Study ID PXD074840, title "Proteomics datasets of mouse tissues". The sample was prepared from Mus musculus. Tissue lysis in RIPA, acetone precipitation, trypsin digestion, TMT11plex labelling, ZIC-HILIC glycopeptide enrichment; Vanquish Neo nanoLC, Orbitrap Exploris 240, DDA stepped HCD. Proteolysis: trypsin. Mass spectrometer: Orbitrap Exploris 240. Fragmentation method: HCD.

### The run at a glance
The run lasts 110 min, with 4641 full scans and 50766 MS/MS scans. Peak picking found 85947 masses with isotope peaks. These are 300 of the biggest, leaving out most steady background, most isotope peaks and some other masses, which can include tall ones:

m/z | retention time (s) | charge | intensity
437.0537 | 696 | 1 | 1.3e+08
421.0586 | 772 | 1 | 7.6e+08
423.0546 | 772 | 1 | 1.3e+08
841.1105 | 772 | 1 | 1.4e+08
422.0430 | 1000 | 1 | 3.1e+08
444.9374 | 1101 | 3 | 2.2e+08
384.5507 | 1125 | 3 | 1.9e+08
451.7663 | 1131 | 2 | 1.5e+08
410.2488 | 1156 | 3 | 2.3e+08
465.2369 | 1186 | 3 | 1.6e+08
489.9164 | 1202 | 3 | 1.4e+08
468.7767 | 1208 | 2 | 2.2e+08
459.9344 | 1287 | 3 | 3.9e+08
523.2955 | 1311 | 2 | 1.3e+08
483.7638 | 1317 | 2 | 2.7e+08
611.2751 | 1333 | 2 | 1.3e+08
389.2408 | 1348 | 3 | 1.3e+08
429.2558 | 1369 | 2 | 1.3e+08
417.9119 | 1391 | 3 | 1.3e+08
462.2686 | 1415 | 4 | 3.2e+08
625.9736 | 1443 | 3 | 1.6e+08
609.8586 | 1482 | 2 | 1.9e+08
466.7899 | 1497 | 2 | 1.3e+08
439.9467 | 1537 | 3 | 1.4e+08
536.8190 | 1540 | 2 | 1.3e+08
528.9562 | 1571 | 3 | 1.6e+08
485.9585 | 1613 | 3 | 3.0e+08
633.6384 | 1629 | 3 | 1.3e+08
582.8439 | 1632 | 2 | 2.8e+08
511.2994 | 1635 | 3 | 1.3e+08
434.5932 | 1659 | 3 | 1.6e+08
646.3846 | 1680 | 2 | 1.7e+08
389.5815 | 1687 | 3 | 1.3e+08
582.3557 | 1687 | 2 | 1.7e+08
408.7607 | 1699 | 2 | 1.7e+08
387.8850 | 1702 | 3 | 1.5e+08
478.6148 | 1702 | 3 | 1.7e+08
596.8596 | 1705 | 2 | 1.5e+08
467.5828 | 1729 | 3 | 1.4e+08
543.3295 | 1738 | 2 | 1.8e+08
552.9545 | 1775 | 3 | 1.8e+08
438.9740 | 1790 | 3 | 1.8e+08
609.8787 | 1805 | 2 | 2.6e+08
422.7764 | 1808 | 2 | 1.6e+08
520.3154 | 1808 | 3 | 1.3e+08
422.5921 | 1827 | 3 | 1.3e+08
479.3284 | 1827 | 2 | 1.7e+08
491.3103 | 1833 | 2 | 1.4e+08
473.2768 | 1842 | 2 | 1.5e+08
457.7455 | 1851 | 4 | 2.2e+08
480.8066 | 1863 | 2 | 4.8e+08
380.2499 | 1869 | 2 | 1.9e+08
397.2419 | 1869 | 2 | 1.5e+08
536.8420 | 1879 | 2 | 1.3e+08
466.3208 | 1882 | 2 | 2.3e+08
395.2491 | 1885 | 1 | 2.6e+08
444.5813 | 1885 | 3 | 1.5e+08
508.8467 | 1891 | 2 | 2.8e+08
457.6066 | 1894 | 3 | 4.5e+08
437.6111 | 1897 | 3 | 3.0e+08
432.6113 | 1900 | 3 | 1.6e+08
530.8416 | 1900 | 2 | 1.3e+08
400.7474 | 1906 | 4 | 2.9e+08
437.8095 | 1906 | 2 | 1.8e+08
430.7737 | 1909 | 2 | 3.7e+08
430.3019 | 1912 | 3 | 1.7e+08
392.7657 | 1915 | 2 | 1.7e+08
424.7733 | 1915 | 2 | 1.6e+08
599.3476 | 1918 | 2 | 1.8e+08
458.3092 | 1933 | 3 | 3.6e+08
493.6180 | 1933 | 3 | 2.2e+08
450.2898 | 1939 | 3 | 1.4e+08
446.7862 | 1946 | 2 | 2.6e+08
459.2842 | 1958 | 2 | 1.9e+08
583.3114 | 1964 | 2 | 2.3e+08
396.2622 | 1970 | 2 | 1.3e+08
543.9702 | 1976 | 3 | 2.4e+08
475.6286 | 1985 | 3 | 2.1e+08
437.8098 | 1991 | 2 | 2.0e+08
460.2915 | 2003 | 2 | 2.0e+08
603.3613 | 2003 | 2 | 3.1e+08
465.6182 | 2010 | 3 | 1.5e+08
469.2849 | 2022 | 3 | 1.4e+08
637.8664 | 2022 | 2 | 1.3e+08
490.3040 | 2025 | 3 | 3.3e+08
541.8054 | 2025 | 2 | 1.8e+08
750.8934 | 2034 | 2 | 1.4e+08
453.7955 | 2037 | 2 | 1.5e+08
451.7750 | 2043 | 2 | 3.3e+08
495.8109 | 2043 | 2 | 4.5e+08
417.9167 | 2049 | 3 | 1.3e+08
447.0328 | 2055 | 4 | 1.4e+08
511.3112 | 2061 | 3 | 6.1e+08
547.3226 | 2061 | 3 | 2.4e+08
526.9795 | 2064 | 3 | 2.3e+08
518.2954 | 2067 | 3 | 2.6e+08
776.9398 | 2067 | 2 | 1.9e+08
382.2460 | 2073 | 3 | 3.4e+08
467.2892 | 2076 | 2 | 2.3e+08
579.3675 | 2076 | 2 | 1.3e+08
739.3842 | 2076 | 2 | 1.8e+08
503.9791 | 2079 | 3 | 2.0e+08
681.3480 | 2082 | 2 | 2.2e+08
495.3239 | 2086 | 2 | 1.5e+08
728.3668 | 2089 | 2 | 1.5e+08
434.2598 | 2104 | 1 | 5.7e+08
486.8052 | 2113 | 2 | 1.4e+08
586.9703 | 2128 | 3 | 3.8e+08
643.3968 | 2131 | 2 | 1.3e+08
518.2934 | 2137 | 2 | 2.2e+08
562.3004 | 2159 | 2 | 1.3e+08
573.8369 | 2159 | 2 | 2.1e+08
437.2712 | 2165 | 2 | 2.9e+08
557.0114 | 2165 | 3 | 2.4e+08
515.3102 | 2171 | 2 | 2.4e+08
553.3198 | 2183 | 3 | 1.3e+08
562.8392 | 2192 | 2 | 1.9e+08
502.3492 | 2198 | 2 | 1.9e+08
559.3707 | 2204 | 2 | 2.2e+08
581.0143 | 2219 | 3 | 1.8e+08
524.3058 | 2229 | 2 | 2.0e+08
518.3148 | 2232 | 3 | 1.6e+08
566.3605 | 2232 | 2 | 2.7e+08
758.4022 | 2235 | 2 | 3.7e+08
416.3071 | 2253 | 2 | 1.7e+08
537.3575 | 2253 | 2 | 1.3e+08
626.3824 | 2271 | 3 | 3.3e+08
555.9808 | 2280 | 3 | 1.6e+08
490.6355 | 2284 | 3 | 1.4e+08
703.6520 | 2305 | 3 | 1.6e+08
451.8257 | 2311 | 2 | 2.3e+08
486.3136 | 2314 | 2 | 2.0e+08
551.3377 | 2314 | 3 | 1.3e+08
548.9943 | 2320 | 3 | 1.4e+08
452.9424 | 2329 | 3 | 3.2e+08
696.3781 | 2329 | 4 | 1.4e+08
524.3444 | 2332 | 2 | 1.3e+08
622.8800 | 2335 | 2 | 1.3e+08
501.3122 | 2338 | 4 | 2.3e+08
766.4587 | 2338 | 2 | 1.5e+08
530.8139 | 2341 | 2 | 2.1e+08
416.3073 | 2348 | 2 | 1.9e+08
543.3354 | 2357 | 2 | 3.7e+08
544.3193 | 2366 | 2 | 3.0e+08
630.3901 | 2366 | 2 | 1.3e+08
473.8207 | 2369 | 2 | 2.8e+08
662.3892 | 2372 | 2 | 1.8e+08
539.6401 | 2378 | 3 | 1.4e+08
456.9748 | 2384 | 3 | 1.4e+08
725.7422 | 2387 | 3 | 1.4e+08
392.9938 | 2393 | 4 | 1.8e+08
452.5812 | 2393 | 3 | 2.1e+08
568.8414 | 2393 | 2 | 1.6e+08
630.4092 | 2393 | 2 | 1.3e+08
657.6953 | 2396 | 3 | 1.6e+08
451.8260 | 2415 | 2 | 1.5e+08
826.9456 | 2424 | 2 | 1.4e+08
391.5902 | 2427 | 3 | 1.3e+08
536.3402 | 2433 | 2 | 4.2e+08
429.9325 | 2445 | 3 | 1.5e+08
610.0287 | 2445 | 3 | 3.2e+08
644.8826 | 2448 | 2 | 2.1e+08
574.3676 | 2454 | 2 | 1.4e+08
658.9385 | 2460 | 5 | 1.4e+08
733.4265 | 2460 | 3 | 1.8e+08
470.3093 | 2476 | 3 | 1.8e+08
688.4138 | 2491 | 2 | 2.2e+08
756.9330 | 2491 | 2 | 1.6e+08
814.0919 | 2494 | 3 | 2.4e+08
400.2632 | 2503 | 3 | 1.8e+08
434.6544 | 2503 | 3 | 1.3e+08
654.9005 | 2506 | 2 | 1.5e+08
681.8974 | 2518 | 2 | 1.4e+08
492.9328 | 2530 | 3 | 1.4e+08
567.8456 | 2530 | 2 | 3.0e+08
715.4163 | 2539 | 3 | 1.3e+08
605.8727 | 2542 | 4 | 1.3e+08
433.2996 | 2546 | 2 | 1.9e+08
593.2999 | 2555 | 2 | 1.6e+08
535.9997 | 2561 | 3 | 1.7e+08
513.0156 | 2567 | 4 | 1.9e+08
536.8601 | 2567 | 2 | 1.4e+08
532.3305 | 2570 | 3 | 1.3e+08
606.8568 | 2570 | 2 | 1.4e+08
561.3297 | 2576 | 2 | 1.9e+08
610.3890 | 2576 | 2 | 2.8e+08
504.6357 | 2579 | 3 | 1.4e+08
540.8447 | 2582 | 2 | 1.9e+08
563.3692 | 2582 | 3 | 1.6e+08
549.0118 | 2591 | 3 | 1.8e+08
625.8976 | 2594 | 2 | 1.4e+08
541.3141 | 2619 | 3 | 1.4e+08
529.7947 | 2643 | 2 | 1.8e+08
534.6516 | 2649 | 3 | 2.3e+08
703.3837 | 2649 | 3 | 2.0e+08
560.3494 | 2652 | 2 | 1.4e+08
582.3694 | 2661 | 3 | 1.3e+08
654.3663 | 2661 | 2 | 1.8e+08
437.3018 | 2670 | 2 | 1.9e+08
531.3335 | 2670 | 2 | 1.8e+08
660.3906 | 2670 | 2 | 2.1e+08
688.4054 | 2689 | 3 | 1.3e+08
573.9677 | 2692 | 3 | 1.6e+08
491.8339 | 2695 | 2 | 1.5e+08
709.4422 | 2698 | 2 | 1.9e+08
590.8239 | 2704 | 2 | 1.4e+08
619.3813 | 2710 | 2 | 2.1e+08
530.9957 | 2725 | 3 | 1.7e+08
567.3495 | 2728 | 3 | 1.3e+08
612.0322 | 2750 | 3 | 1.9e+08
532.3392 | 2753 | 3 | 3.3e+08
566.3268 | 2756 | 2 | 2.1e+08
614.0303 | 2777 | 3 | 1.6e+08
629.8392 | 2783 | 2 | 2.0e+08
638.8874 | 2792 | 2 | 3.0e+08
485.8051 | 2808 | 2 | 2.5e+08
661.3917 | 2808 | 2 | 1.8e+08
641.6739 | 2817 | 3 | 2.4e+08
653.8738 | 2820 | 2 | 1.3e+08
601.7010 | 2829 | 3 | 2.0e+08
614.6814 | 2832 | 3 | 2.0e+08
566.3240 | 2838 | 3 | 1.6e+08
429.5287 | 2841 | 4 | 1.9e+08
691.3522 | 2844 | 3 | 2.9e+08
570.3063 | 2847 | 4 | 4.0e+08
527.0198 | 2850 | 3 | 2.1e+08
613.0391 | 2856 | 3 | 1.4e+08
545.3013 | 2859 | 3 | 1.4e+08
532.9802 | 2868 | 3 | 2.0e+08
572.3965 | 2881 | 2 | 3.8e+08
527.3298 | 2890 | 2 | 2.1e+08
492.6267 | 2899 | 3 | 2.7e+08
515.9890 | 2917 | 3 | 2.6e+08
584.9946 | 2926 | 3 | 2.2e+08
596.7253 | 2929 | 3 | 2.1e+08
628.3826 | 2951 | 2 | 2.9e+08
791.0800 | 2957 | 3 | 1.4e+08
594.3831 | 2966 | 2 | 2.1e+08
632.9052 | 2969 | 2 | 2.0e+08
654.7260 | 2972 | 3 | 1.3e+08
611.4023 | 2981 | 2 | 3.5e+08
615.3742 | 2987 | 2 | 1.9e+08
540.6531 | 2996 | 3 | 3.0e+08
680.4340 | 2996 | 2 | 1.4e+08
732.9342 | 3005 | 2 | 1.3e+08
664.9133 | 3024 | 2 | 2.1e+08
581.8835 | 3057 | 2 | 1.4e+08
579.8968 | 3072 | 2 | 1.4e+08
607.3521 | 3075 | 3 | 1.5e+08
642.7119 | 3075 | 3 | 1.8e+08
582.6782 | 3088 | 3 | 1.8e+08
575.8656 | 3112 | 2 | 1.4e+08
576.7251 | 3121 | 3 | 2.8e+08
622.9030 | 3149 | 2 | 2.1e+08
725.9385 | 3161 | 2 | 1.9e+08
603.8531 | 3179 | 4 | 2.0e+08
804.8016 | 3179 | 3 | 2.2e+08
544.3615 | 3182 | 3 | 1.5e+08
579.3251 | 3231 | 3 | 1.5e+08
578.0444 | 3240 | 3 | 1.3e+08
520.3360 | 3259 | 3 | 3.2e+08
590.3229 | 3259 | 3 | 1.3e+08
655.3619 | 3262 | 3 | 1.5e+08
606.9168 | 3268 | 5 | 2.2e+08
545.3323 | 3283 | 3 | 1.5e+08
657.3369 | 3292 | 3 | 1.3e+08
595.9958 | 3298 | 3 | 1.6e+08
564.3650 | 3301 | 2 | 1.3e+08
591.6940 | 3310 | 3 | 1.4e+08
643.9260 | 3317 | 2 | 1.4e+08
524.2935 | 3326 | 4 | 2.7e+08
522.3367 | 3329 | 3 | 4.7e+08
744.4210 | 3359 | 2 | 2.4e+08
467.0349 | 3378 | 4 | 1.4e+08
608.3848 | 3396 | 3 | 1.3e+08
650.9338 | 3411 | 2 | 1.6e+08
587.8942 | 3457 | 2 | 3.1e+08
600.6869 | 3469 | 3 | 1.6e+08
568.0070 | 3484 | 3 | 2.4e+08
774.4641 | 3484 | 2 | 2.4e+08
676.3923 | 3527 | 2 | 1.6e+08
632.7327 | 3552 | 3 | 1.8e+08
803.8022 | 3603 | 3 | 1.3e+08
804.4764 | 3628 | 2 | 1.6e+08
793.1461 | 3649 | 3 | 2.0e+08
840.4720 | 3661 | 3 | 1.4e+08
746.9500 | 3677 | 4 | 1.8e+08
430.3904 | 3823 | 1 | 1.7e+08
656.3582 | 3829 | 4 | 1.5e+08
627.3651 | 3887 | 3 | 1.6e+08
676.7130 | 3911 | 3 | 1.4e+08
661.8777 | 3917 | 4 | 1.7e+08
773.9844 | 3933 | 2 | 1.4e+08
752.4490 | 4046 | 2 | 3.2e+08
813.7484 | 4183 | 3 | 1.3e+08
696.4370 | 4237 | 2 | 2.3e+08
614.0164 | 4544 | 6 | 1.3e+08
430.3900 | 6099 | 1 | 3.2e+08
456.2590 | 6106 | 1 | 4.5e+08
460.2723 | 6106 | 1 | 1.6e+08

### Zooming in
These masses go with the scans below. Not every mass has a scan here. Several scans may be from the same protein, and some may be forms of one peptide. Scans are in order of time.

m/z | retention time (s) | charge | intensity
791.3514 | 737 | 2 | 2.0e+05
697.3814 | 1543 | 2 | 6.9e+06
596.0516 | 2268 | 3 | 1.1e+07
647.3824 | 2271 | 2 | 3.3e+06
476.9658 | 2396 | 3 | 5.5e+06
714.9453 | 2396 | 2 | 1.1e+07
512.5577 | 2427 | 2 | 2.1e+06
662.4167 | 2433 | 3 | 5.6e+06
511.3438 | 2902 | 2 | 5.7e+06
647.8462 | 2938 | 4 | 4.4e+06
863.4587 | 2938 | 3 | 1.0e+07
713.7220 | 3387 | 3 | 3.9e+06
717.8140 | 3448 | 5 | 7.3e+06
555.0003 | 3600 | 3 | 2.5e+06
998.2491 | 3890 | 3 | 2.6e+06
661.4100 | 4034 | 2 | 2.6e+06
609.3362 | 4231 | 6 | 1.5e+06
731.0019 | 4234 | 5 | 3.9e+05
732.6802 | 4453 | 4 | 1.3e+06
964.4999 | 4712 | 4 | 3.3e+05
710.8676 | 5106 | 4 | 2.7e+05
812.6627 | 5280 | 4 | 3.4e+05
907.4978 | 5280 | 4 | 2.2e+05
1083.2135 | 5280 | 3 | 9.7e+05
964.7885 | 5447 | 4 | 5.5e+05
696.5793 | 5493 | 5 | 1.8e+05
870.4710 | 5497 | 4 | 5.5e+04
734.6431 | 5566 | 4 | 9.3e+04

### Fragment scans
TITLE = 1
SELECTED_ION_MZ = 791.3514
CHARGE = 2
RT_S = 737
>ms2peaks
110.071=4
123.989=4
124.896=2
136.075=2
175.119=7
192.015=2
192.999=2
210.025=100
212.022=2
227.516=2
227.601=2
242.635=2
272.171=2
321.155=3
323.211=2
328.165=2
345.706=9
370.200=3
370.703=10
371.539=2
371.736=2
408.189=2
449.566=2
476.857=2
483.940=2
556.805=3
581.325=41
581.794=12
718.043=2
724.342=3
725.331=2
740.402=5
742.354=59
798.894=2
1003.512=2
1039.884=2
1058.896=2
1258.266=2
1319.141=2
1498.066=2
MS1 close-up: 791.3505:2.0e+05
Assignments: none
Peptide: none found

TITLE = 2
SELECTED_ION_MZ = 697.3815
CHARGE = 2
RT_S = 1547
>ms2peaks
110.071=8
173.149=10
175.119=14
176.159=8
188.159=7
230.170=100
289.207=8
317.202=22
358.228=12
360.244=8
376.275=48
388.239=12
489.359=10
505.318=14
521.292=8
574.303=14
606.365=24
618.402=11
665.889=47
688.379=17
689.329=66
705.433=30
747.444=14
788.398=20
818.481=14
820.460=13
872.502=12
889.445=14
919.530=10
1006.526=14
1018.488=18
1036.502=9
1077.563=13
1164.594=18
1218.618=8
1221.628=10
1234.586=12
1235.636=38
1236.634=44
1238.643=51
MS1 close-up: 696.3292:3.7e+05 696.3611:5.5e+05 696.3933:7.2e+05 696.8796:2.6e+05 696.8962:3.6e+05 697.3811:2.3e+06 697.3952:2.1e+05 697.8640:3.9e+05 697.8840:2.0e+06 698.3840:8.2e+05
Assignments: {"376.28": "y1+ +K[TMT6plex]", "505.32": "y2+ +E", "606.37": "y3+ +T", "705.43": "y4+ +V", "820.46": "y5+ +D", "1006.53": "y7+ +GE", "1077.56": "y8+ +A", "317.20": "b1+ +[TMT6plex]-S", "388.24": "b2+ +A", "574.30": "b4+ +GE", "689.33": "b5+ +D", "788.40": "b6+ +V", "889.45": "b7+ +T", "1018.49": "b8+ +E", "289.21": "a1+", "360.24": "a2+", "688.38": "p-H2O++", "230.17": "cleaved tag"}
Peptide: [TMT6plex]-SAGEDVTEK[TMT6plex]
Confidence: 0.99

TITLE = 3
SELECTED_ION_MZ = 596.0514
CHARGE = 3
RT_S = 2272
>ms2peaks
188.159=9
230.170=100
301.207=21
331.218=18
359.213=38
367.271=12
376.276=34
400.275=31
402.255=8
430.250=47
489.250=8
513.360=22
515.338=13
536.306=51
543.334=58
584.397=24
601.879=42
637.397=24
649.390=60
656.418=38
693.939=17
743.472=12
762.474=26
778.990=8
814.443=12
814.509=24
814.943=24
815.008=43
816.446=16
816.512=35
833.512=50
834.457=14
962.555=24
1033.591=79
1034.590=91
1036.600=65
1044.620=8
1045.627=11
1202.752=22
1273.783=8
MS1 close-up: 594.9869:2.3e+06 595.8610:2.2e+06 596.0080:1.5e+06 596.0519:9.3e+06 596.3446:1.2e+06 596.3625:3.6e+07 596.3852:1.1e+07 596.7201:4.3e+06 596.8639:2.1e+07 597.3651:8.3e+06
Assignments: {"376.28": "y1+ +K[TMT6plex]", "367.27": "y2++ +K[TMT6plex]", "1202.75": "y7+", "601.88": "y7++", "1273.78": "y8+ +A", "637.40": "y8++", "693.94": "y9++ +I", "743.47": "y10++ +V", "301.21": "b1+ +[TMT6plex]-A", "400.28": "b2+ +V", "513.36": "b3+ +I", "584.40": "b4+ +A", "230.17": "cleaved tag"}
Peptide: [TMT6plex]-AVIAPSGVEK[TMT6plex]K[TMT6plex]
Confidence: 0.99

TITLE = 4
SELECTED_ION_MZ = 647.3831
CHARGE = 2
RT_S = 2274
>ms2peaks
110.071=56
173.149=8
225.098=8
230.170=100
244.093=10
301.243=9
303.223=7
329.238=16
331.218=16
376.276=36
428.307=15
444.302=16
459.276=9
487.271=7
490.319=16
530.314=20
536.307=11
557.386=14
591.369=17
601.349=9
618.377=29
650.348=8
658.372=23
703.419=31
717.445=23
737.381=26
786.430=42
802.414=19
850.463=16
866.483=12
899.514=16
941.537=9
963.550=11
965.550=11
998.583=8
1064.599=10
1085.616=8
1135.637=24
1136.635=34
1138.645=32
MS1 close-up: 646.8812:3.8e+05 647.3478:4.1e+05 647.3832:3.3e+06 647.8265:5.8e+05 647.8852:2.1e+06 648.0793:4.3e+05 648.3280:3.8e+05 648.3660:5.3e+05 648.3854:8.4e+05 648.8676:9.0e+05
Assignments: {"376.28": "y1+ +K[TMT6plex]", "536.31": "y2+ +C[Carbamidomethyl]", "650.35": "y3+ +N", "737.38": "y4+ +S", "850.46": "y5+ +L", "963.55": "y6+ +L", "331.22": "b1+ +[TMT6plex]-T", "444.30": "b2+ +L", "557.39": "b3+ +L", "303.22": "a1+", "230.17": "cleaved tag"}
Peptide: [TMT6plex]-TLLSNC[Carbamidomethyl]K[TMT6plex]
Confidence: 0.99

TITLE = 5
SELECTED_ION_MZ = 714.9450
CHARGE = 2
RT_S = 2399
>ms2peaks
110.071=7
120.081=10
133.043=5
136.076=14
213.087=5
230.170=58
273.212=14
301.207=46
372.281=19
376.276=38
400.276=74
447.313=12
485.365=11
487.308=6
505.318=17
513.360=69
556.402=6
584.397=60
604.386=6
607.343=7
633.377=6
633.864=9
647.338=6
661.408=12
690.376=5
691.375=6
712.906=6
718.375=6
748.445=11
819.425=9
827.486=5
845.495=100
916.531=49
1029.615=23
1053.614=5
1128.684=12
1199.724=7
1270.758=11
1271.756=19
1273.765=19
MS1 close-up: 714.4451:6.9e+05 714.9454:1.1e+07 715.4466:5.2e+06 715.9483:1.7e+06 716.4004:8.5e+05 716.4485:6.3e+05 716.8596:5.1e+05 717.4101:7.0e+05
Compared with scan 3, the neutral mass is about 357.26 Da lighter. Recurring here: scan 3's b1+, b2+, b3+, b4+ and y1+. Moved by the same mass: that scan's y7+ to 845.50 (y6+ here), y8+ to 916.53 (y7+ here).
Assignments: {"376.28": "y1+ +K[TMT6plex]", "505.32": "y2+ +E", "604.39": "y3+ +V", "661.41": "y4+ +G", "748.45": "y5+ +S", "845.50": "y6+ +P", "916.53": "y7+ +A", "1029.62": "y8+ +I", "1128.68": "y9+ +V", "301.21": "b1+ +[TMT6plex]-A", "400.28": "b2+ +V", "513.36": "b3+ +I", "584.40": "b4+ +A", "1053.61": "b9+", "487.31": "y2-H2O+", "827.49": "y6-H2O+", "273.21": "a1+", "372.28": "a2+", "485.37": "a3+", "556.40": "a4+", "230.17": "cleaved tag"}
Peptide: [TMT6plex]-AVIAPSGVEK[TMT6plex]
Confidence: 0.99

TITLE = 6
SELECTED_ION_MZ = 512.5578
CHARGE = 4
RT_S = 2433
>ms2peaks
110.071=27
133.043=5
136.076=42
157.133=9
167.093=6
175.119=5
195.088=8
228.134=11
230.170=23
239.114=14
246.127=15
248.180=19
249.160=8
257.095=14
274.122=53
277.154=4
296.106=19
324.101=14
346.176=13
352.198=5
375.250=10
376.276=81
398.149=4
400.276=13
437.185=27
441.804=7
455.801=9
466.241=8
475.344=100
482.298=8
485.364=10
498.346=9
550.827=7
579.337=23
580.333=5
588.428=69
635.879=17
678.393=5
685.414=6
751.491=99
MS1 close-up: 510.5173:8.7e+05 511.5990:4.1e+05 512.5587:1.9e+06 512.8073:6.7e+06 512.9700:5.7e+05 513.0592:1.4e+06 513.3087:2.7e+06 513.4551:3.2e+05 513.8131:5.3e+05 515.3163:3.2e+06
Assignments: none
Peptide: not identified

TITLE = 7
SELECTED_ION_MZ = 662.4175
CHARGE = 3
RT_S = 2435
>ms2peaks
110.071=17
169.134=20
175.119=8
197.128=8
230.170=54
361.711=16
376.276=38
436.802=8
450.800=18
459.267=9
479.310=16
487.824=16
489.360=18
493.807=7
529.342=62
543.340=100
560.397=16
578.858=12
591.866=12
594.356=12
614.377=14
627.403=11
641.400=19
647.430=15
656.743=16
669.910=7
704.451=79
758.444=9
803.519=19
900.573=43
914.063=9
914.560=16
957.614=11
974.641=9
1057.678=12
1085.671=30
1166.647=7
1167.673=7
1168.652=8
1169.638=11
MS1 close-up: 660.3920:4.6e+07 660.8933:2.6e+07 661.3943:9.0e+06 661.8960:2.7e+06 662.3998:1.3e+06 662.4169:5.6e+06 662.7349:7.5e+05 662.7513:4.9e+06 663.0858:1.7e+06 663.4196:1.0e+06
Assignments: {"376.28": "y1+ +K[TMT6plex]", "489.36": "y2+ +L", "560.40": "y3+ +A", "647.43": "y4+ +S", "704.45": "y5+ +G", "803.52": "y6+ +V", "900.57": "y7+ +P", "450.80": "b4++", "957.61": "b5+ +G", "479.31": "b5++", "1085.67": "b6+ +Q", "543.34": "b6++", "591.87": "b7++ +P", "641.40": "b8++ +V", "669.91": "b9++ +G", "1057.68": "a6+", "656.74": "p-NH3+++", "169.13": "int PV-CO", "197.13": "int PV", "230.17": "cleaved tag"}
Peptide: [TMT6plex]-LK[TMT6plex]AEGQPVGSALK[TMT6plex]
Confidence: 0.99

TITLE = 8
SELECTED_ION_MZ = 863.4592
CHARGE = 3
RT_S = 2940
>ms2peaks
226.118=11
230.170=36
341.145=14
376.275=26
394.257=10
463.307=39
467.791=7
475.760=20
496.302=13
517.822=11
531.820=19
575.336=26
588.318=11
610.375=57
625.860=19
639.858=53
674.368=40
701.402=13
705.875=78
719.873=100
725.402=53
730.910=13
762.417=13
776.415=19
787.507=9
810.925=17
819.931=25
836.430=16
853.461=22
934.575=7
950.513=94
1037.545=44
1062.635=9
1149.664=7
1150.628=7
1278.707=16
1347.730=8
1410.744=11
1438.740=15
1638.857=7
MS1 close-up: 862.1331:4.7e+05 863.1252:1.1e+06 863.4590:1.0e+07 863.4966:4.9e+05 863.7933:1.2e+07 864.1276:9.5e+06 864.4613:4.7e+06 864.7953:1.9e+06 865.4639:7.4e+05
Assignments: {"376.28": "y1+ +K[TMT6plex]", "463.31": "y2+ +S", "610.38": "y3+ +F", "725.40": "y4+ +D", "853.46": "y5+ +Q", "950.51": "y6+ +P", "475.76": "y6++", "1037.55": "y7+ +S", "1150.63": "y8+ +I", "787.51": "b3+ +[TMT6plex]-AK[TMT6plex]E", "394.26": "b3++", "934.58": "b4+ +F", "467.79": "b4++", "496.30": "b5++ +G", "1062.64": "b6+ +A", "531.82": "b6++", "1149.66": "b7+ +S", "575.34": "b7++", "1278.71": "b8+ +E", "639.86": "b8++", "1438.74": "b9+ +C[Carbamidomethyl]", "719.87": "b9++", "776.42": "b10++ +I", "1638.86": "b11+ +S", "819.93": "b11++", "836.43": "y5-NH3+", "810.93": "b11-H2O++", "1410.74": "a9+", "226.12": "int PQ", "341.15": "int PQD", "230.17": "cleaved tag"}
Peptide: [TMT6plex]-AK[TMT6plex]EFGASEC[Carbamidomethyl]ISPQDFSK[TMT6plex]
Confidence: 0.99

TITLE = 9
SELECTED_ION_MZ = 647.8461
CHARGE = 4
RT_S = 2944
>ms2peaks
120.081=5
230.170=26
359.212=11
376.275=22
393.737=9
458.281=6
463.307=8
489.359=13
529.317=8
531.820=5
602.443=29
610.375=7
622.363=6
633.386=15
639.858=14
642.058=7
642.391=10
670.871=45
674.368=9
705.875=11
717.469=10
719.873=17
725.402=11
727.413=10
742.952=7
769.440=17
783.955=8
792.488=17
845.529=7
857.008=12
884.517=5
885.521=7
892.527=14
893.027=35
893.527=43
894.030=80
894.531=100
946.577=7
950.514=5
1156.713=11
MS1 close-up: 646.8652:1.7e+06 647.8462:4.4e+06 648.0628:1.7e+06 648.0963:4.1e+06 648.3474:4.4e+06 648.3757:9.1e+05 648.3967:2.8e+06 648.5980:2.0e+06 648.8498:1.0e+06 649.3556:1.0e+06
The same neutral mass as scan 8, at another charge and at about the same time. Shared peaks include scan 8's b6++, b8++, b9++, y1+, y2+, y3+, y4+ and y6+.
Assignments: {"376.28": "y1+ +K[TMT6plex]", "463.31": "y2+ +S", "610.38": "y3+ +F", "725.40": "y4+ +D", "950.51": "y6+ +PQ", "531.82": "b6++", "639.86": "b8++ +SE", "719.87": "b9++ +C[Carbamidomethyl]", "120.08": "imm F", "230.17": "cleaved tag"}
Peptide: [TMT6plex]-AK[TMT6plex]EFGASEC[Carbamidomethyl]ISPQDFSK[TMT6plex]
Confidence: 0.90
Probably co-isolated: [TMT6plex]-EVATRPLTQDLLK[TMT6plex], charge 3, m/z 648.06; its peaks: b2+ 458.28, y2+ 489.36, b3+ 529.32, y3+ 602.44, y4+ 717.47, y5+ 845.53, y6+ 946.58, y8+ 1156.71

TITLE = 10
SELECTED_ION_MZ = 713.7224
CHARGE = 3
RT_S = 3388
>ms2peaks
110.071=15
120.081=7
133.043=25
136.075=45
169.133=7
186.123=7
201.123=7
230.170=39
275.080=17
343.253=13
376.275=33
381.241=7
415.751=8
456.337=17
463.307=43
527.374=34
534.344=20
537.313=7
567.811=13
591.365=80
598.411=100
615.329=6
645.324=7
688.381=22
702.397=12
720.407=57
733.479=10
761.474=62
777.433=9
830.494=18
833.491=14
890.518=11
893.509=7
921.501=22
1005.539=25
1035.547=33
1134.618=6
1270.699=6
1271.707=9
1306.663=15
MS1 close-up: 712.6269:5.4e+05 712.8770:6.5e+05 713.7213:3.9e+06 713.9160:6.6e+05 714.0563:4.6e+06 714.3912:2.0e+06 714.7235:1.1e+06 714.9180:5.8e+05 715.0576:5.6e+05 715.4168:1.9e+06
Assignments: {"376.28": "y1+ +K[TMT6plex]", "463.31": "y2+ +S", "534.34": "y3+ +A", "591.37": "y4+ +G", "720.41": "y5+ +E", "833.49": "y6+ +I", "1005.54": "y8+ +GD", "343.25": "b1+ +[TMT6plex]-L", "456.34": "b2+ +I", "527.37": "b3+ +A", "598.41": "b4+ +A", "761.47": "b5+ +Y", "921.50": "b6+ +C[Carbamidomethyl]", "1035.55": "b7+ +N", "1134.62": "b8+ +V", "1306.66": "b10+ +GD", "702.40": "y5-H2O+", "733.48": "a5+", "893.51": "a6+", "275.08": "int C[Carbamidomethyl]N", "133.04": "imm C(cam)", "136.08": "imm Y", "230.17": "cleaved tag"}
Peptide: [TMT6plex]-LIAAYC[Carbamidomethyl]NVGDIEGASK[TMT6plex]
Confidence: 0.99

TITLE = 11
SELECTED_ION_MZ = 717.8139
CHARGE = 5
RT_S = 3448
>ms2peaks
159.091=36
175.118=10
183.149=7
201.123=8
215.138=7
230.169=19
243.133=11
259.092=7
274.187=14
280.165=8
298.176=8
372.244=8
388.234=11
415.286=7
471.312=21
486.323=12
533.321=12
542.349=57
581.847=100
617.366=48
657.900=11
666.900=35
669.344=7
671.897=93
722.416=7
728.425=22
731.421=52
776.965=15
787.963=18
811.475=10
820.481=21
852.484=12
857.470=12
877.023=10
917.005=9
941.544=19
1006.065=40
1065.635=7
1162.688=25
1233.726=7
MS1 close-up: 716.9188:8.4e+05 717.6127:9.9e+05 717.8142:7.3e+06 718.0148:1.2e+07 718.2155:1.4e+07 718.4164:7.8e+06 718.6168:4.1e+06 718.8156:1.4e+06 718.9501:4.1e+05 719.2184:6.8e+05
Assignments: {"175.12": "y1+ +R", "274.19": "y2+ +V", "1065.64": "y7+", "533.32": "y7++", "1162.69": "y8+ +P", "581.85": "y8++", "388.23": "y8+++", "1233.73": "y9+ +A", "617.37": "y9++", "666.90": "y10++ +V", "731.42": "y11++ +E", "787.96": "y12++ +I", "852.48": "y13++ +E", "917.01": "y14++ +E", "372.24": "b2+ +[TMT6plex]-AA", "471.31": "b3+ +V", "542.35": "b4+ +A", "728.43": "b5+ +W", "857.47": "b6+ +E", "671.90": "b9++ +AGK[TMT6plex]", "776.97": "b11++ +PL", "820.48": "b12++ +S", "877.02": "b13++ +I", "941.54": "b14++ +E", "1006.07": "b15++ +E", "657.90": "y10-H2O++", "722.42": "y11-H2O++", "811.48": "b12-H2O++", "201.12": "int LS", "215.14": "int IE-CO", "243.13": "int IE", "259.09": "int EE", "280.17": "int PLS-H2O", "298.18": "int PLS", "415.29": "int GK[TMT6plex]", "486.32": "int AGK[TMT6plex]", "669.34": "int PLSIEE", "159.09": "imm W", "230.17": "cleaved tag"}
Peptide: [TMT6plex]-AAVAWEAGK[TMT6plex]PLSIEEIEVAPPK[TMT6plex]AHEVR
Confidence: 0.99

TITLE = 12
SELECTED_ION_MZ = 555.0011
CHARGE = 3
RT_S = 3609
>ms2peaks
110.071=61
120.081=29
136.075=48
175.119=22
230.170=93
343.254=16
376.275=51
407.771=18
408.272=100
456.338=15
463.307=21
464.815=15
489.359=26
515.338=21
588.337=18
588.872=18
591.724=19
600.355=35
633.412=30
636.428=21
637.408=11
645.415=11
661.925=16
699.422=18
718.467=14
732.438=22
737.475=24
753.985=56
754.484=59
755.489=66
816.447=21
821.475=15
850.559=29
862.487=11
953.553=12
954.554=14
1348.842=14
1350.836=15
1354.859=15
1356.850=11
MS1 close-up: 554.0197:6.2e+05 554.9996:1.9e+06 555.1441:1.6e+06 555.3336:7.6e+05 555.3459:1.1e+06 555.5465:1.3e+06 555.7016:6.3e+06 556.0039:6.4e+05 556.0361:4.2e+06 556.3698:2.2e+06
Assignments: {"376.28": "y1+ +K[TMT6plex]", "463.31": "y2+ +S", "633.41": "y4+ +GL", "588.34": "b4+", "816.45": "b6+ +LD", "230.17": "cleaved tag"}
Peptide: [TMT6plex]-MVAGLDTIGLSK[TMT6plex]
Confidence: 0.90

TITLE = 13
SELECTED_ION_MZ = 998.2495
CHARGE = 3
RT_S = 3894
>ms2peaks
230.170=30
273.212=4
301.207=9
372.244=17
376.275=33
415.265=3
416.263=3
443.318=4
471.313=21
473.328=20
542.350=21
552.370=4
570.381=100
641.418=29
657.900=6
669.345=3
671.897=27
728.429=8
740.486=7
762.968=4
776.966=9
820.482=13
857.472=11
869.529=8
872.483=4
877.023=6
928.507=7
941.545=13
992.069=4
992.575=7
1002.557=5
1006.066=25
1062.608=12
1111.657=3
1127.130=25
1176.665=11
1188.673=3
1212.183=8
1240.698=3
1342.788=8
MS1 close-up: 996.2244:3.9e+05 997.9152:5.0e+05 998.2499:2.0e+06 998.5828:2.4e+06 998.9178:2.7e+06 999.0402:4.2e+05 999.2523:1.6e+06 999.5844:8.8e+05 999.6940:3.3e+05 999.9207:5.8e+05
Relative to scan 11, the neutral mass is about 592.31 Da lighter. Shared peaks include scan 11's b5+, b6+, b9++, b11++, b12++, b13++, b14++ and b15++. Shifted by that mass: scan 11's y7+ to 473.33 (y2+ here), y8+ to 570.38 (y3+ here), y9+ to 641.42 (y4+ here).
Assignments: {"376.28": "y1+ +K[TMT6plex]", "473.33": "y2+ +P", "570.38": "y3+ +P", "641.42": "y4+ +A", "740.49": "y5+ +V", "869.53": "y6+ +E", "1111.66": "y8+ +EI", "1240.70": "y9+ +E", "301.21": "b1+ +[TMT6plex]-A", "372.24": "b2+ +A", "471.31": "b3+ +V", "542.35": "b4+ +A", "728.43": "b5+ +W", "857.47": "b6+ +E", "928.51": "b7+ +A", "1342.79": "b9+ +GK[TMT6plex]", "671.90": "b9++", "776.97": "b11++ +PL", "820.48": "b12++ +S", "877.02": "b13++ +I", "941.55": "b14++ +E", "1006.07": "b15++ +E", "1062.61": "b16++ +I", "1127.13": "b17++ +E", "1176.67": "b18++ +V", "1212.18": "b19++ +A", "552.37": "y3-H2O+", "273.21": "a1+", "443.32": "a3+", "992.58": "p-NH3+++", "669.35": "int PLSIEE", "230.17": "cleaved tag"}
Peptide: [TMT6plex]-AAVAWEAGK[TMT6plex]PLSIEEIEVAPPK[TMT6plex]
Confidence: 0.99

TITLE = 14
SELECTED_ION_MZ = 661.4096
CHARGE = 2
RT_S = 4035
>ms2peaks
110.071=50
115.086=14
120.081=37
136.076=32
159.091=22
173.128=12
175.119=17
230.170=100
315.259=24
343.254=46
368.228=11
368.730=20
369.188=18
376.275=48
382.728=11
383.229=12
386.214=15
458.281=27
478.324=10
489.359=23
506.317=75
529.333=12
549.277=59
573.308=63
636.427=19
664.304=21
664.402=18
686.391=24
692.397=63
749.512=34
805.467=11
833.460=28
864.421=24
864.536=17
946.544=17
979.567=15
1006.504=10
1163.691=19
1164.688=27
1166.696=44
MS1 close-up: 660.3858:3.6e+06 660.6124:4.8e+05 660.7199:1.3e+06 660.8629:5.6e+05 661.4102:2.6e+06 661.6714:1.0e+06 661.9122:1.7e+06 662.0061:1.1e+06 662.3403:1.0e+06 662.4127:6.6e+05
Assignments: {"376.28": "y1+ +K[TMT6plex]", "489.36": "y2+ +L", "636.43": "y3+ +F", "749.51": "y4+ +L", "864.54": "y5+ +D", "979.57": "y6+ +D", "343.25": "b1+ +[TMT6plex]-L", "458.28": "b2+ +D", "573.31": "b3+ +D", "686.39": "b4+ +L", "833.46": "b5+ +F", "946.54": "b6+ +L", "315.26": "a1+", "805.47": "a5+", "120.08": "imm F", "230.17": "cleaved tag"}
Peptide: [TMT6plex]-LDDLFLK[TMT6plex]
Confidence: 0.99
Probably co-isolated: [TMT6plex]-IYWPC[Carbamidomethyl]GLSIDYPNR, charge 3, m/z 661.67; its peaks: y1+ 175.12, y3+ 386.21, b2+ 506.32, y4+ 549.28, y5+ 664.30, b3+ 692.40, y7+ 864.42, b6+ 1006.50

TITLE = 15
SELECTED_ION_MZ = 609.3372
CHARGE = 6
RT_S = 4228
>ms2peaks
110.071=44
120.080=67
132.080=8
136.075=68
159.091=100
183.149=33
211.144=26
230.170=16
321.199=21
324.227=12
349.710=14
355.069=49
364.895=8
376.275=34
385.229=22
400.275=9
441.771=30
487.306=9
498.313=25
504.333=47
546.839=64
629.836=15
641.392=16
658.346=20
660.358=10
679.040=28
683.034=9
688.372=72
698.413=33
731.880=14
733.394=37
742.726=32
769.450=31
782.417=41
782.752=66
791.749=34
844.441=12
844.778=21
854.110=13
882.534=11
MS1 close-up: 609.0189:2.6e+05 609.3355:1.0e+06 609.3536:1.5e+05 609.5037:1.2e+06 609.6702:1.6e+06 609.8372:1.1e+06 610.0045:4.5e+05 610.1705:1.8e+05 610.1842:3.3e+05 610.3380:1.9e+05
Assignments: {"376.28": "y1+ +K[TMT6plex]", "504.33": "y2+ +Q", "641.39": "y3+ +H", "321.20": "y3++", "698.41": "y4+ +G", "349.71": "y4++", "769.45": "y5+ +A", "385.23": "y5++", "882.53": "y6+ +L", "441.77": "y6++", "498.31": "y7++ +L", "546.84": "y8++ +P", "364.90": "y8+++", "400.28": "b2+ +[TMT6plex]-AV", "660.36": "b4+ +ME", "629.84": "b9++", "658.35": "b10++ +G", "731.88": "b11++ +F", "688.37": "b16+++", "742.73": "b17+++ +Y", "791.75": "b18+++ +F", "487.31": "y2-NH3+", "183.15": "int PI-CO", "211.14": "int PI", "324.23": "int PLL", "110.07": "imm H", "120.08": "imm F", "136.08": "imm Y", "159.09": "imm W", "230.17": "cleaved tag"}
Peptide: [TMT6plex]-AVMEALREEGFPIRPHYFWPLLAGHQK[TMT6plex]
Confidence: 0.99

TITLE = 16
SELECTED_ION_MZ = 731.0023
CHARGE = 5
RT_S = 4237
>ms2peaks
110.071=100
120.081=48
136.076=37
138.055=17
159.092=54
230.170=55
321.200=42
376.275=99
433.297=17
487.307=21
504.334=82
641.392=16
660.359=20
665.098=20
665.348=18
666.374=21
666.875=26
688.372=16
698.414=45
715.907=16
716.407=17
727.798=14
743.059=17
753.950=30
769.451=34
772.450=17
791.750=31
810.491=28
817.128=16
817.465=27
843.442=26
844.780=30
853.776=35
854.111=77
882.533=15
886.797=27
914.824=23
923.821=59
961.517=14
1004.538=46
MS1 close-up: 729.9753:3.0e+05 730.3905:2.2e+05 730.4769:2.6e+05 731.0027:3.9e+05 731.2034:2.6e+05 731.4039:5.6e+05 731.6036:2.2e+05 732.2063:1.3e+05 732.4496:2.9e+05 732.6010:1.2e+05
The same neutral mass as scan 15, at another charge and at about the same time. Recurring here: scan 15's b18+++, y1+, y2+, y3+, y3++, y4+, y5+ and y6+.
Assignments: {"376.28": "y1+ +K[TMT6plex]", "504.33": "y2+ +Q", "641.39": "y3+ +H", "321.20": "y3++", "698.41": "y4+ +G", "769.45": "y5+ +A", "882.53": "y6+ +L", "660.36": "b4+", "688.37": "b16+++", "791.75": "b18+++ +YF", "853.78": "b19+++ +W", "923.82": "b21+++ +PL", "961.52": "b22+++ +L", "487.31": "y2-NH3+", "110.07": "imm H", "120.08": "imm F", "136.08": "imm Y", "159.09": "imm W", "230.17": "cleaved tag", "854.11": "b19+++ isotope"}
Peptide: [TMT6plex]-AVMEALREEGFPIRPHYFWPLLAGHQK[TMT6plex]
Confidence: 0.90

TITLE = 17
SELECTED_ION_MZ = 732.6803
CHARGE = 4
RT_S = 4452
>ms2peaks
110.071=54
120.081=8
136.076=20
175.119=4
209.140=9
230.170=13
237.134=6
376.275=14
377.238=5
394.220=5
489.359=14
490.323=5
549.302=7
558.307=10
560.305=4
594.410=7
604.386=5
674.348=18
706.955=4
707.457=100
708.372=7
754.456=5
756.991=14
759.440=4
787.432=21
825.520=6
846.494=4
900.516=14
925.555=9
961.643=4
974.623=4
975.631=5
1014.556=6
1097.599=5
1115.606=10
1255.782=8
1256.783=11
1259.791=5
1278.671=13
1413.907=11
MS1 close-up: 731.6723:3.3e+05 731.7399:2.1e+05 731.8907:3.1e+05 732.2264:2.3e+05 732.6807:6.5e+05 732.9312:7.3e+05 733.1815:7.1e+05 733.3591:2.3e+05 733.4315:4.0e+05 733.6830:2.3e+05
Assignments: {"376.28": "y1+ +K[TMT6plex]", "489.36": "y2+ +I", "604.39": "y3+ +D", "961.64": "y4+ +K[TMT6plex]", "594.41": "y6++ +LI", "1413.91": "y8+ +PE", "707.46": "y8++", "756.99": "y9++ +V", "825.52": "y10++ +H", "560.31": "b3+ +[TMT6plex]-GIC[Carbamidomethyl]", "674.35": "b4+ +N", "787.43": "b5+ +L", "900.52": "b6+ +L", "1014.56": "b7+ +N", "1115.61": "b8+ +T", "1278.67": "b9+ +Y", "708.37": "b10++ +H", "1097.60": "b8-H2O+", "759.44": "a5+", "209.14": "int HV-CO", "237.13": "int HV", "925.56": "int PELIK[TMT6plex]D", "110.07": "imm H", "136.08": "imm Y", "230.17": "cleaved tag"}
Peptide: [TMT6plex]-GIC[Carbamidomethyl]NLLNTYHVPELIK[TMT6plex]DIK[TMT6plex]
Confidence: 0.99

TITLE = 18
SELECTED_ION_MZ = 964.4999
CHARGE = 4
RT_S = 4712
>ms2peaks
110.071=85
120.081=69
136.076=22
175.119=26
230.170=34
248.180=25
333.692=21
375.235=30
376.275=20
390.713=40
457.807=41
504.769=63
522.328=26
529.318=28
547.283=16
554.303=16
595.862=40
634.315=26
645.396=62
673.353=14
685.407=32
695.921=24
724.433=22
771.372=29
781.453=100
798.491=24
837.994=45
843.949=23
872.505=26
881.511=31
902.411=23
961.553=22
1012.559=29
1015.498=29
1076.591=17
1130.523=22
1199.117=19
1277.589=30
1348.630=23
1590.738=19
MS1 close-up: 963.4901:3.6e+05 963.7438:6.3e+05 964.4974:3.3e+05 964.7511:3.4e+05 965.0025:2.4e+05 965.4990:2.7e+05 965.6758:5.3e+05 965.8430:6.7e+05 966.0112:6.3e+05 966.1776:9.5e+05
Assignments: {"175.12": "y1+ +R", "375.24": "y3+ +SI", "547.28": "y5+ +GD", "634.32": "y6+ +S", "771.37": "y7+ +H", "902.41": "y8+ +M", "1015.50": "y9+ +L", "1130.52": "y10+ +D", "1277.59": "y11+ +F", "1348.63": "y12+ +A", "1590.74": "y14+ +NQ", "457.81": "b4++", "522.33": "b5++ +E", "595.86": "b6++ +F", "645.40": "b7++ +V", "695.92": "b8++ +T", "724.43": "b9++ +G", "781.45": "b10++ +N", "837.99": "b11++ +L", "881.51": "b12++ +S", "1012.56": "b14++ +FD", "1076.59": "b15++ +Q", "872.51": "b12-H2O++", "110.07": "imm H", "120.08": "imm F", "230.17": "cleaved tag"}
Peptide: [TMT6plex]-IK[TMT6plex]VDEFVTGNLSFDQINQAFDLMHSGDSIR
Confidence: 0.99

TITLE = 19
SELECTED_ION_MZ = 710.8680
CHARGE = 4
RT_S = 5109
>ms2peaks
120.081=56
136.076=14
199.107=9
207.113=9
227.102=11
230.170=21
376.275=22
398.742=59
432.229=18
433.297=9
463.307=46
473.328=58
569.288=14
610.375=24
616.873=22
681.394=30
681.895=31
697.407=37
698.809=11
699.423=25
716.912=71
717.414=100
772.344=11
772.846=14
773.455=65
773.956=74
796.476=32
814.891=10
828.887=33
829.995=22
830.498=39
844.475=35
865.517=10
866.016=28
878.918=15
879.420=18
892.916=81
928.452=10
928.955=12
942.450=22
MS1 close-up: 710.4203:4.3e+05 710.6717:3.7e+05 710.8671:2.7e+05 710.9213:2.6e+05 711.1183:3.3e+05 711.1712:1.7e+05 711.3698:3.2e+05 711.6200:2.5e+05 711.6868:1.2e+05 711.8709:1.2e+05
Assignments: {"376.28": "y1+ +K[TMT6plex]", "463.31": "y2+ +S", "610.38": "y3+ +F", "697.41": "y4+ +S", "844.48": "y5+ +F", "432.23": "b2+ +[TMT6plex]-SD", "569.29": "b3+ +H", "879.42": "b5+ +YF", "698.81": "b9++", "772.34": "b10++ +F", "828.89": "b11++ +L", "892.92": "b12++ +Q", "942.45": "b13++ +V", "120.08": "imm F", "136.08": "imm Y", "230.17": "cleaved tag", "772.85": "b10++ isotope"}
Peptide: [TMT6plex]-SDHYFMDRDFLQVIFSFSK[TMT6plex]
Confidence: 0.99

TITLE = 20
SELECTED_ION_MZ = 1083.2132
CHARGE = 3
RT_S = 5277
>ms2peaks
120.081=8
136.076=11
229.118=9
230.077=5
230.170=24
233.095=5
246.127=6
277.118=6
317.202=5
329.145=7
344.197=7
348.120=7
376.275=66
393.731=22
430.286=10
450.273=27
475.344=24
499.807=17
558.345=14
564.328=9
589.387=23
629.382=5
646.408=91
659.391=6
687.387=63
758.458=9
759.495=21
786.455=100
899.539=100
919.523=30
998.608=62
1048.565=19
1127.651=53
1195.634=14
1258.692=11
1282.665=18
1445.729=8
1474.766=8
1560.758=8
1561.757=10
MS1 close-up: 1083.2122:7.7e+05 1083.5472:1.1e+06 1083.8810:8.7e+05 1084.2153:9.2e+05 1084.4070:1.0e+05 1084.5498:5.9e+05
Assignments: {"376.28": "y1+ +K[TMT6plex]", "475.34": "y2+ +V", "589.39": "y3+ +N", "646.41": "y4+ +G", "759.50": "y5+ +I", "919.52": "y6+ +C[Carbamidomethyl]", "1048.57": "y7+ +E", "1195.63": "y8+ +F", "1282.67": "y9+ +S", "1445.73": "y10+ +Y", "1560.76": "y11+ +D", "317.20": "b1+ +[TMT6plex]-S", "430.29": "b2+ +I", "558.35": "b3+ +Q", "687.39": "b4+ +E", "786.46": "b5+ +V", "899.54": "b6+ +L", "998.61": "b7+ +V", "1127.65": "b8+ +E", "1258.69": "b9+ +M", "1474.77": "b11+ +TD", "629.38": "y4-NH3+", "659.39": "a4+", "758.46": "a5+", "229.12": "int EV", "230.08": "int DGG", "233.10": "int MT", "277.12": "int FE", "329.15": "int DGGV", "348.12": "int MTD", "120.08": "imm F", "136.08": "imm Y", "230.17": "cleaved tag", "1561.76": "y11+ isotope"}
Peptide: [TMT6plex]-SIQEVLVEMTDGGVDYSFEC[Carbamidomethyl]IGNVK[TMT6plex]
Confidence: 0.99

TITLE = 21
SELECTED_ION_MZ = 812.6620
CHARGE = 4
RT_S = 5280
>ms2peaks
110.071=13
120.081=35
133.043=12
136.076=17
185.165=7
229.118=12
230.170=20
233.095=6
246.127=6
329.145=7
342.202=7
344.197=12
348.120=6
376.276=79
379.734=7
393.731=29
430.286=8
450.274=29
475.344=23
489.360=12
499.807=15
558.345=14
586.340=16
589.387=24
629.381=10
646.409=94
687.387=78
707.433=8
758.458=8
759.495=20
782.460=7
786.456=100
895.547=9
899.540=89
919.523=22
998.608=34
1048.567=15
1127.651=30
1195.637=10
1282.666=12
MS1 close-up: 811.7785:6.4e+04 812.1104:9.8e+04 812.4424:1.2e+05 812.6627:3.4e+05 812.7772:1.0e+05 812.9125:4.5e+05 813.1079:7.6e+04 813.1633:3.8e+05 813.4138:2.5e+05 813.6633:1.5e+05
The same neutral mass as scan 20, in a different charge state and at about the same time. The peaks in common include that scan's y2+, y3+, y4+, y5+, y6+, y7+, y8+ and y9+.
Assignments: {"376.28": "y1+ +K[TMT6plex]", "475.34": "y2+ +V", "589.39": "y3+ +N", "646.41": "y4+ +G", "759.50": "y5+ +I", "919.52": "y6+ +C[Carbamidomethyl]", "1048.57": "y7+ +E", "1195.64": "y8+ +F", "1282.67": "y9+ +S", "430.29": "b2+ +[TMT6plex]-SI", "558.35": "b3+ +Q", "687.39": "b4+ +E", "786.46": "b5+ +V", "899.54": "b6+ +L", "998.61": "b7+ +V", "1127.65": "b8+ +E", "629.38": "y4-NH3+", "758.46": "a5+", "229.12": "int EV", "233.10": "int MT", "329.15": "int DGGV", "342.20": "int EVL", "348.12": "int MTD", "120.08": "imm F", "133.04": "imm C(cam)", "136.08": "imm Y", "230.17": "cleaved tag"}
Peptide: [TMT6plex]-SIQEVLVEMTDGGVDYSFEC[Carbamidomethyl]IGNVK[TMT6plex]
Confidence: 0.99

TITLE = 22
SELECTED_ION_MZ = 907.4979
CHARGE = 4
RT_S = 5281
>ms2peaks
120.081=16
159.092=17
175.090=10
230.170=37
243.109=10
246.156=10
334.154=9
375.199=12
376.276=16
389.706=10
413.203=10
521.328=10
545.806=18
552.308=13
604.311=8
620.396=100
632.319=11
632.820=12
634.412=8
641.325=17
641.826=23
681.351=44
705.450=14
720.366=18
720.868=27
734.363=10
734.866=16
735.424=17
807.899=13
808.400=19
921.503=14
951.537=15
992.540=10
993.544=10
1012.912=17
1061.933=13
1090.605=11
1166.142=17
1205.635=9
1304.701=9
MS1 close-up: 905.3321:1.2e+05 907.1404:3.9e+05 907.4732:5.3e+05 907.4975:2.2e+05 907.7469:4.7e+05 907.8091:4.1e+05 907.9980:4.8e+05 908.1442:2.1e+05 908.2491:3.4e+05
Assignments: {"246.16": "y2+ +AR", "375.20": "y3+ +E", "1090.61": "y8+", "545.81": "y8++", "1205.64": "y9+ +D", "1304.70": "y10+ +V", "1166.14": "y19++", "951.54": "y15-NH3++", "175.09": "a2+", "120.08": "imm F", "230.17": "cleaved tag"}
Peptide: MANQFALYK[TMT6plex]PVTDLFLQLVDSGK[TMT6plex]VDEAR
Confidence: 0.60
Not ruled out: anything else (0.40)

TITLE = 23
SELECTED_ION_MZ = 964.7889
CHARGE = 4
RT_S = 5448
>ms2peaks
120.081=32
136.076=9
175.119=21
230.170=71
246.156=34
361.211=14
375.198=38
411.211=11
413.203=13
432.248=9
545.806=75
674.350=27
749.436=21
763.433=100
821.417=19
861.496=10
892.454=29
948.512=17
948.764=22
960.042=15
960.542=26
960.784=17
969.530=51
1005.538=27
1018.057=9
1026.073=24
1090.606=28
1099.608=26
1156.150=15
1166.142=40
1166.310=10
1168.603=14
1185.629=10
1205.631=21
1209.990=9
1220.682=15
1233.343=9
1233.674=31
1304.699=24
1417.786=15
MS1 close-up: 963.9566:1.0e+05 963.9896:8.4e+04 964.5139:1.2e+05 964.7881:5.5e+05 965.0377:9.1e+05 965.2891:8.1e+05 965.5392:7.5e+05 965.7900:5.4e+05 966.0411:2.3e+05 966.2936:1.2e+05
Assignments: {"175.12": "y1+ +R", "246.16": "y2+ +A", "375.20": "y3+ +E", "1090.61": "y8+", "545.81": "y8++", "1205.63": "y9+ +D", "1304.70": "y10+ +V", "1417.79": "y11+ +L", "960.04": "y15++", "1166.14": "y19++", "361.21": "b1+ +[TMT6plex]-M", "432.25": "b2+ +A", "674.35": "b4+ +NQ", "821.42": "b5+ +F", "892.45": "b6+ +A", "1005.54": "b7+ +L", "1168.60": "b8+ +Y", "763.43": "b9++ +K[TMT6plex]", "861.50": "b11++ +PV", "969.53": "b13++ +TD", "1026.07": "b14++ +L", "1099.61": "b15++ +F", "1156.15": "b16++ +L", "413.20": "int PVTD", "120.08": "imm F", "136.08": "imm Y", "230.17": "cleaved tag", "960.54": "y15++ isotope"}
Peptide: [TMT6plex]-MANQFALYK[TMT6plex]PVTDLFLQLVDSGK[TMT6plex]VDEAR
Confidence: 0.99

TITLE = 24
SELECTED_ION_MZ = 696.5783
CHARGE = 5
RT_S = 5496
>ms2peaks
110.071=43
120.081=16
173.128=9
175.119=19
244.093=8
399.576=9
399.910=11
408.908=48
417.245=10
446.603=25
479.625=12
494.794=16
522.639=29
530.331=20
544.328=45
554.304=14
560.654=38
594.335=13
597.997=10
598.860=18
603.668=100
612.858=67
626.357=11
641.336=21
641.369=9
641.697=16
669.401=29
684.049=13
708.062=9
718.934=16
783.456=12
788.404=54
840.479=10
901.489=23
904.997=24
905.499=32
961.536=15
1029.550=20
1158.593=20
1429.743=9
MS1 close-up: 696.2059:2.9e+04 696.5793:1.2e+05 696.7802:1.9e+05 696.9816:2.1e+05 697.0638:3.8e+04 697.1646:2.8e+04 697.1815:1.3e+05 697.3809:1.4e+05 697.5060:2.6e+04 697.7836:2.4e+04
Assignments: {"175.12": "y1+ +R", "417.25": "y3+ +LE", "554.30": "y4+ +H", "641.34": "y5+ +S", "788.40": "y6+ +F", "901.49": "y7+ +I", "1029.55": "y8+ +Q", "1158.59": "y9+ +E", "1429.74": "y12+ +ASI", "494.79": "b5++", "544.33": "b6++ +V", "612.86": "b7++ +H", "408.91": "b7+++", "669.40": "b8++ +L", "446.60": "b8+++", "718.93": "b9++ +V", "479.63": "b9+++", "783.46": "b10++ +E", "522.64": "b10+++", "840.48": "b11++ +N", "560.65": "b11+++", "905.00": "b12++ +E", "603.67": "b12+++", "961.54": "b13++ +I", "641.37": "b13+++", "684.05": "b14+++ +Q", "244.09": "int EN", "110.07": "imm H", "120.08": "imm F", "905.50": "b12++ isotope"}
Peptide: [TMT6plex]-ADK[TMT6plex]QSVHLVENEIQASIEQIFSHLER
Confidence: 0.99

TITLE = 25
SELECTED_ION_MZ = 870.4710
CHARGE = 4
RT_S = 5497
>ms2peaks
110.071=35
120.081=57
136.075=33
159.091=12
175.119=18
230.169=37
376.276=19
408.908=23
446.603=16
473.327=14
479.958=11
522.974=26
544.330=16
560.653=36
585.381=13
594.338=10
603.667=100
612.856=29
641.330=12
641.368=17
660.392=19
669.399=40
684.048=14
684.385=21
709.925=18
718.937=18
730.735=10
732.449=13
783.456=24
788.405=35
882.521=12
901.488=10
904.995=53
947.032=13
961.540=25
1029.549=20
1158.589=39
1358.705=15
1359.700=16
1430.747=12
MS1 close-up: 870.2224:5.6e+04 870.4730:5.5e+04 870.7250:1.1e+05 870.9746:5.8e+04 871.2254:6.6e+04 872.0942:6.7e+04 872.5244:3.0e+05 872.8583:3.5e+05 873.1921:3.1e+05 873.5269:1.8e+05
Same neutral mass as scan 24, in a different charge state and at about the same time. The peaks in common include scan 24's b13+++, b14+++, y1+, y5+, y6+, y7+, y8+ and y9+.
Assignments: {"175.12": "y1+ +R", "641.33": "y5+", "788.41": "y6+ +F", "901.49": "y7+ +I", "1029.55": "y8+ +Q", "1158.59": "y9+ +E", "1358.71": "y11+ +SI", "544.33": "b6++", "612.86": "b7++ +H", "408.91": "b7+++", "669.40": "b8++ +L", "446.60": "b8+++", "718.94": "b9++ +V", "783.46": "b10++ +E", "560.65": "b11+++ +N", "905.00": "b12++ +E", "603.67": "b12+++", "961.54": "b13++ +I", "641.37": "b13+++", "684.05": "b14+++ +Q", "660.39": "b8-H2O++", "709.93": "b9-H2O++", "110.07": "imm H", "120.08": "imm F", "230.17": "cleaved tag", "684.39": "b14+++ isotope", "1359.70": "y11+ isotope"}
Peptide: [TMT6plex]-ADK[TMT6plex]QSVHLVENEIQASIEQIFSHLER
Confidence: 0.99

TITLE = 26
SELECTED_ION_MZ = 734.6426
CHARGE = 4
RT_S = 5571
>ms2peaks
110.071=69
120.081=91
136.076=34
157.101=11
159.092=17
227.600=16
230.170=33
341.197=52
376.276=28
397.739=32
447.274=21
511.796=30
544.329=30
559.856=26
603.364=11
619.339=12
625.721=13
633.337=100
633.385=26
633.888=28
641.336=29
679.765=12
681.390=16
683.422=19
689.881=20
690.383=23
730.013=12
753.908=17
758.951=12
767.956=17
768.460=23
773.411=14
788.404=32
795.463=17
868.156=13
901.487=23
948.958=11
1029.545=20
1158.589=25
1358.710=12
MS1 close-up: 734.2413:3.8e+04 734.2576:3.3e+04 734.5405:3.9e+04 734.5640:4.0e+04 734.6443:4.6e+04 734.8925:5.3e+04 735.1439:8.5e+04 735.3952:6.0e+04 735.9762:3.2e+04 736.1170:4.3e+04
Relative to scan 25, the neutral mass is about 543.31 Da lighter. Shared peaks include scan 25's y5+, y6+, y7+, y8+, y9+ and y11+. Shifted by that mass, divided by the ion's charge: scan 25's b7++ to 341.20 (b4++ here), b8++ to 397.74 (b5++ here), b9++ to 447.27 (b6++ here), b10++ to 511.80 (b7++ here), b12++ to 633.34 (b9++ here).
Assignments: {"641.34": "y5+", "788.40": "y6+ +F", "901.49": "y7+ +I", "1029.55": "y8+ +Q", "1158.59": "y9+ +E", "1358.71": "y11+ +SI", "544.33": "b3+ +[TMT6plex]-QSV", "681.39": "b4+ +H", "341.20": "b4++", "397.74": "b5++ +L", "447.27": "b6++ +V", "511.80": "b7++ +E", "633.34": "b9++ +NE", "689.88": "b10++ +I", "753.91": "b11++ +Q", "110.07": "imm H", "120.08": "imm F", "230.17": "cleaved tag", "690.38": "b10++ isotope"}
Peptide: [TMT6plex]-QSVHLVENEIQASIEQIFSHLER
Confidence: 0.99

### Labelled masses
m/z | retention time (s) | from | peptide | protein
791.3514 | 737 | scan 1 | unknown | -
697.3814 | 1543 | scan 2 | [TMT6plex]-SAGEDVTEK[TMT6plex] | Lrpprc
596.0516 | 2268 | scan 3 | [TMT6plex]-AVIAPSGVEK[TMT6plex]K[TMT6plex] | Ndufb11
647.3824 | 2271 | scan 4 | [TMT6plex]-TLLSNC[Carbamidomethyl]K[TMT6plex] | Lrpprc
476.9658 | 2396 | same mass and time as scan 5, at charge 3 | [TMT6plex]-AVIAPSGVEK[TMT6plex] | Ndufb11
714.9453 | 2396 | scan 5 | [TMT6plex]-AVIAPSGVEK[TMT6plex] | Ndufb11
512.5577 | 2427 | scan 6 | unknown | -
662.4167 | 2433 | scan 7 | [TMT6plex]-LK[TMT6plex]AEGQPVGSALK[TMT6plex] | Lrpprc
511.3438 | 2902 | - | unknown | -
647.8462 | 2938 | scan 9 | [TMT6plex]-AK[TMT6plex]EFGASEC[Carbamidomethyl]ISPQDFSK[TMT6plex] | Adh5
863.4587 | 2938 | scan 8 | [TMT6plex]-AK[TMT6plex]EFGASEC[Carbamidomethyl]ISPQDFSK[TMT6plex] | Adh5
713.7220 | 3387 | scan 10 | [TMT6plex]-LIAAYC[Carbamidomethyl]NVGDIEGASK[TMT6plex] | Lrpprc
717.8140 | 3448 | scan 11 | [TMT6plex]-AAVAWEAGK[TMT6plex]PLSIEEIEVAPPK[TMT6plex]AHEVR | Adh5
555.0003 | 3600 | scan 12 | [TMT6plex]-MVAGLDTIGLSK[TMT6plex] | Lrpprc
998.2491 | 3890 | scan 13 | [TMT6plex]-AAVAWEAGK[TMT6plex]PLSIEEIEVAPPK[TMT6plex] | Adh5
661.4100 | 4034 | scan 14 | [TMT6plex]-LDDLFLK[TMT6plex] | Lrpprc
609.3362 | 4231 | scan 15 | [TMT6plex]-AVMEALREEGFPIRPHYFWPLLAGHQK[TMT6plex] | Lrpprc
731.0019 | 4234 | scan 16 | [TMT6plex]-AVMEALREEGFPIRPHYFWPLLAGHQK[TMT6plex] | Lrpprc
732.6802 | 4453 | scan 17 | [TMT6plex]-GIC[Carbamidomethyl]NLLNTYHVPELIK[TMT6plex]DIK[TMT6plex] | Lrpprc
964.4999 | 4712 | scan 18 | [TMT6plex]-IK[TMT6plex]VDEFVTGNLSFDQINQAFDLMHSGDSIR | Adh5
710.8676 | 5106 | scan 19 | [TMT6plex]-SDHYFMDRDFLQVIFSFSK[TMT6plex] | Lrpprc
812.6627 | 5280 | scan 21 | [TMT6plex]-SIQEVLVEMTDGGVDYSFEC[Carbamidomethyl]IGNVK[TMT6plex] | Adh5
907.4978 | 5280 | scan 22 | MANQFALYK[TMT6plex]PVTDLFLQLVDSGK[TMT6plex]VDEAR (uncertain) | Lrpprc, if the peptide is right
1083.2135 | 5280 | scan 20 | [TMT6plex]-SIQEVLVEMTDGGVDYSFEC[Carbamidomethyl]IGNVK[TMT6plex] | Adh5
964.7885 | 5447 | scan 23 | [TMT6plex]-MANQFALYK[TMT6plex]PVTDLFLQLVDSGK[TMT6plex]VDEAR | Lrpprc
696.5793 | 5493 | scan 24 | [TMT6plex]-ADK[TMT6plex]QSVHLVENEIQASIEQIFSHLER | Gosr2
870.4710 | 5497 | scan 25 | [TMT6plex]-ADK[TMT6plex]QSVHLVENEIQASIEQIFSHLER | Gosr2
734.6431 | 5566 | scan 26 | [TMT6plex]-QSVHLVENEIQASIEQIFSHLER | Gosr2

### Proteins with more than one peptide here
- Scans 2, 4, 7, 10, 12, 14, 15, 16, 17, 19 and 23: 10 peptides of Leucine-rich PPR motif-containing protein, mitochondrial (Lrpprc, Q6PB66). These scans cover residues 202-217, 295-313, 424-450, 624-642, 670-682, 1028-1043, 1163-1174, 1242-1269 and 1349-1355 of its 1392 residues. Scan 22 may belong here too.
- Scans 3 and 5: 2 peptides of NADH dehydrogenase [ubiquinone] 1 beta subcomplex subunit 11, mitochondrial (Ndufb11, O09111). These scans cover residues 34-44 of its 151 residues.
- Scans 8, 9, 11, 13, 18, 20 and 21: 5 peptides of Alcohol dehydrogenase class-3 (Adh5, P28474). These scans cover residues 10-36, 232-273 and 340-369 of its 374 residues.
- Scans 24, 25 and 26: 2 peptides of Golgi SNAP receptor complex member 2 (Gosr2, O35166). These scans cover residues 25-50 of its 212 residues.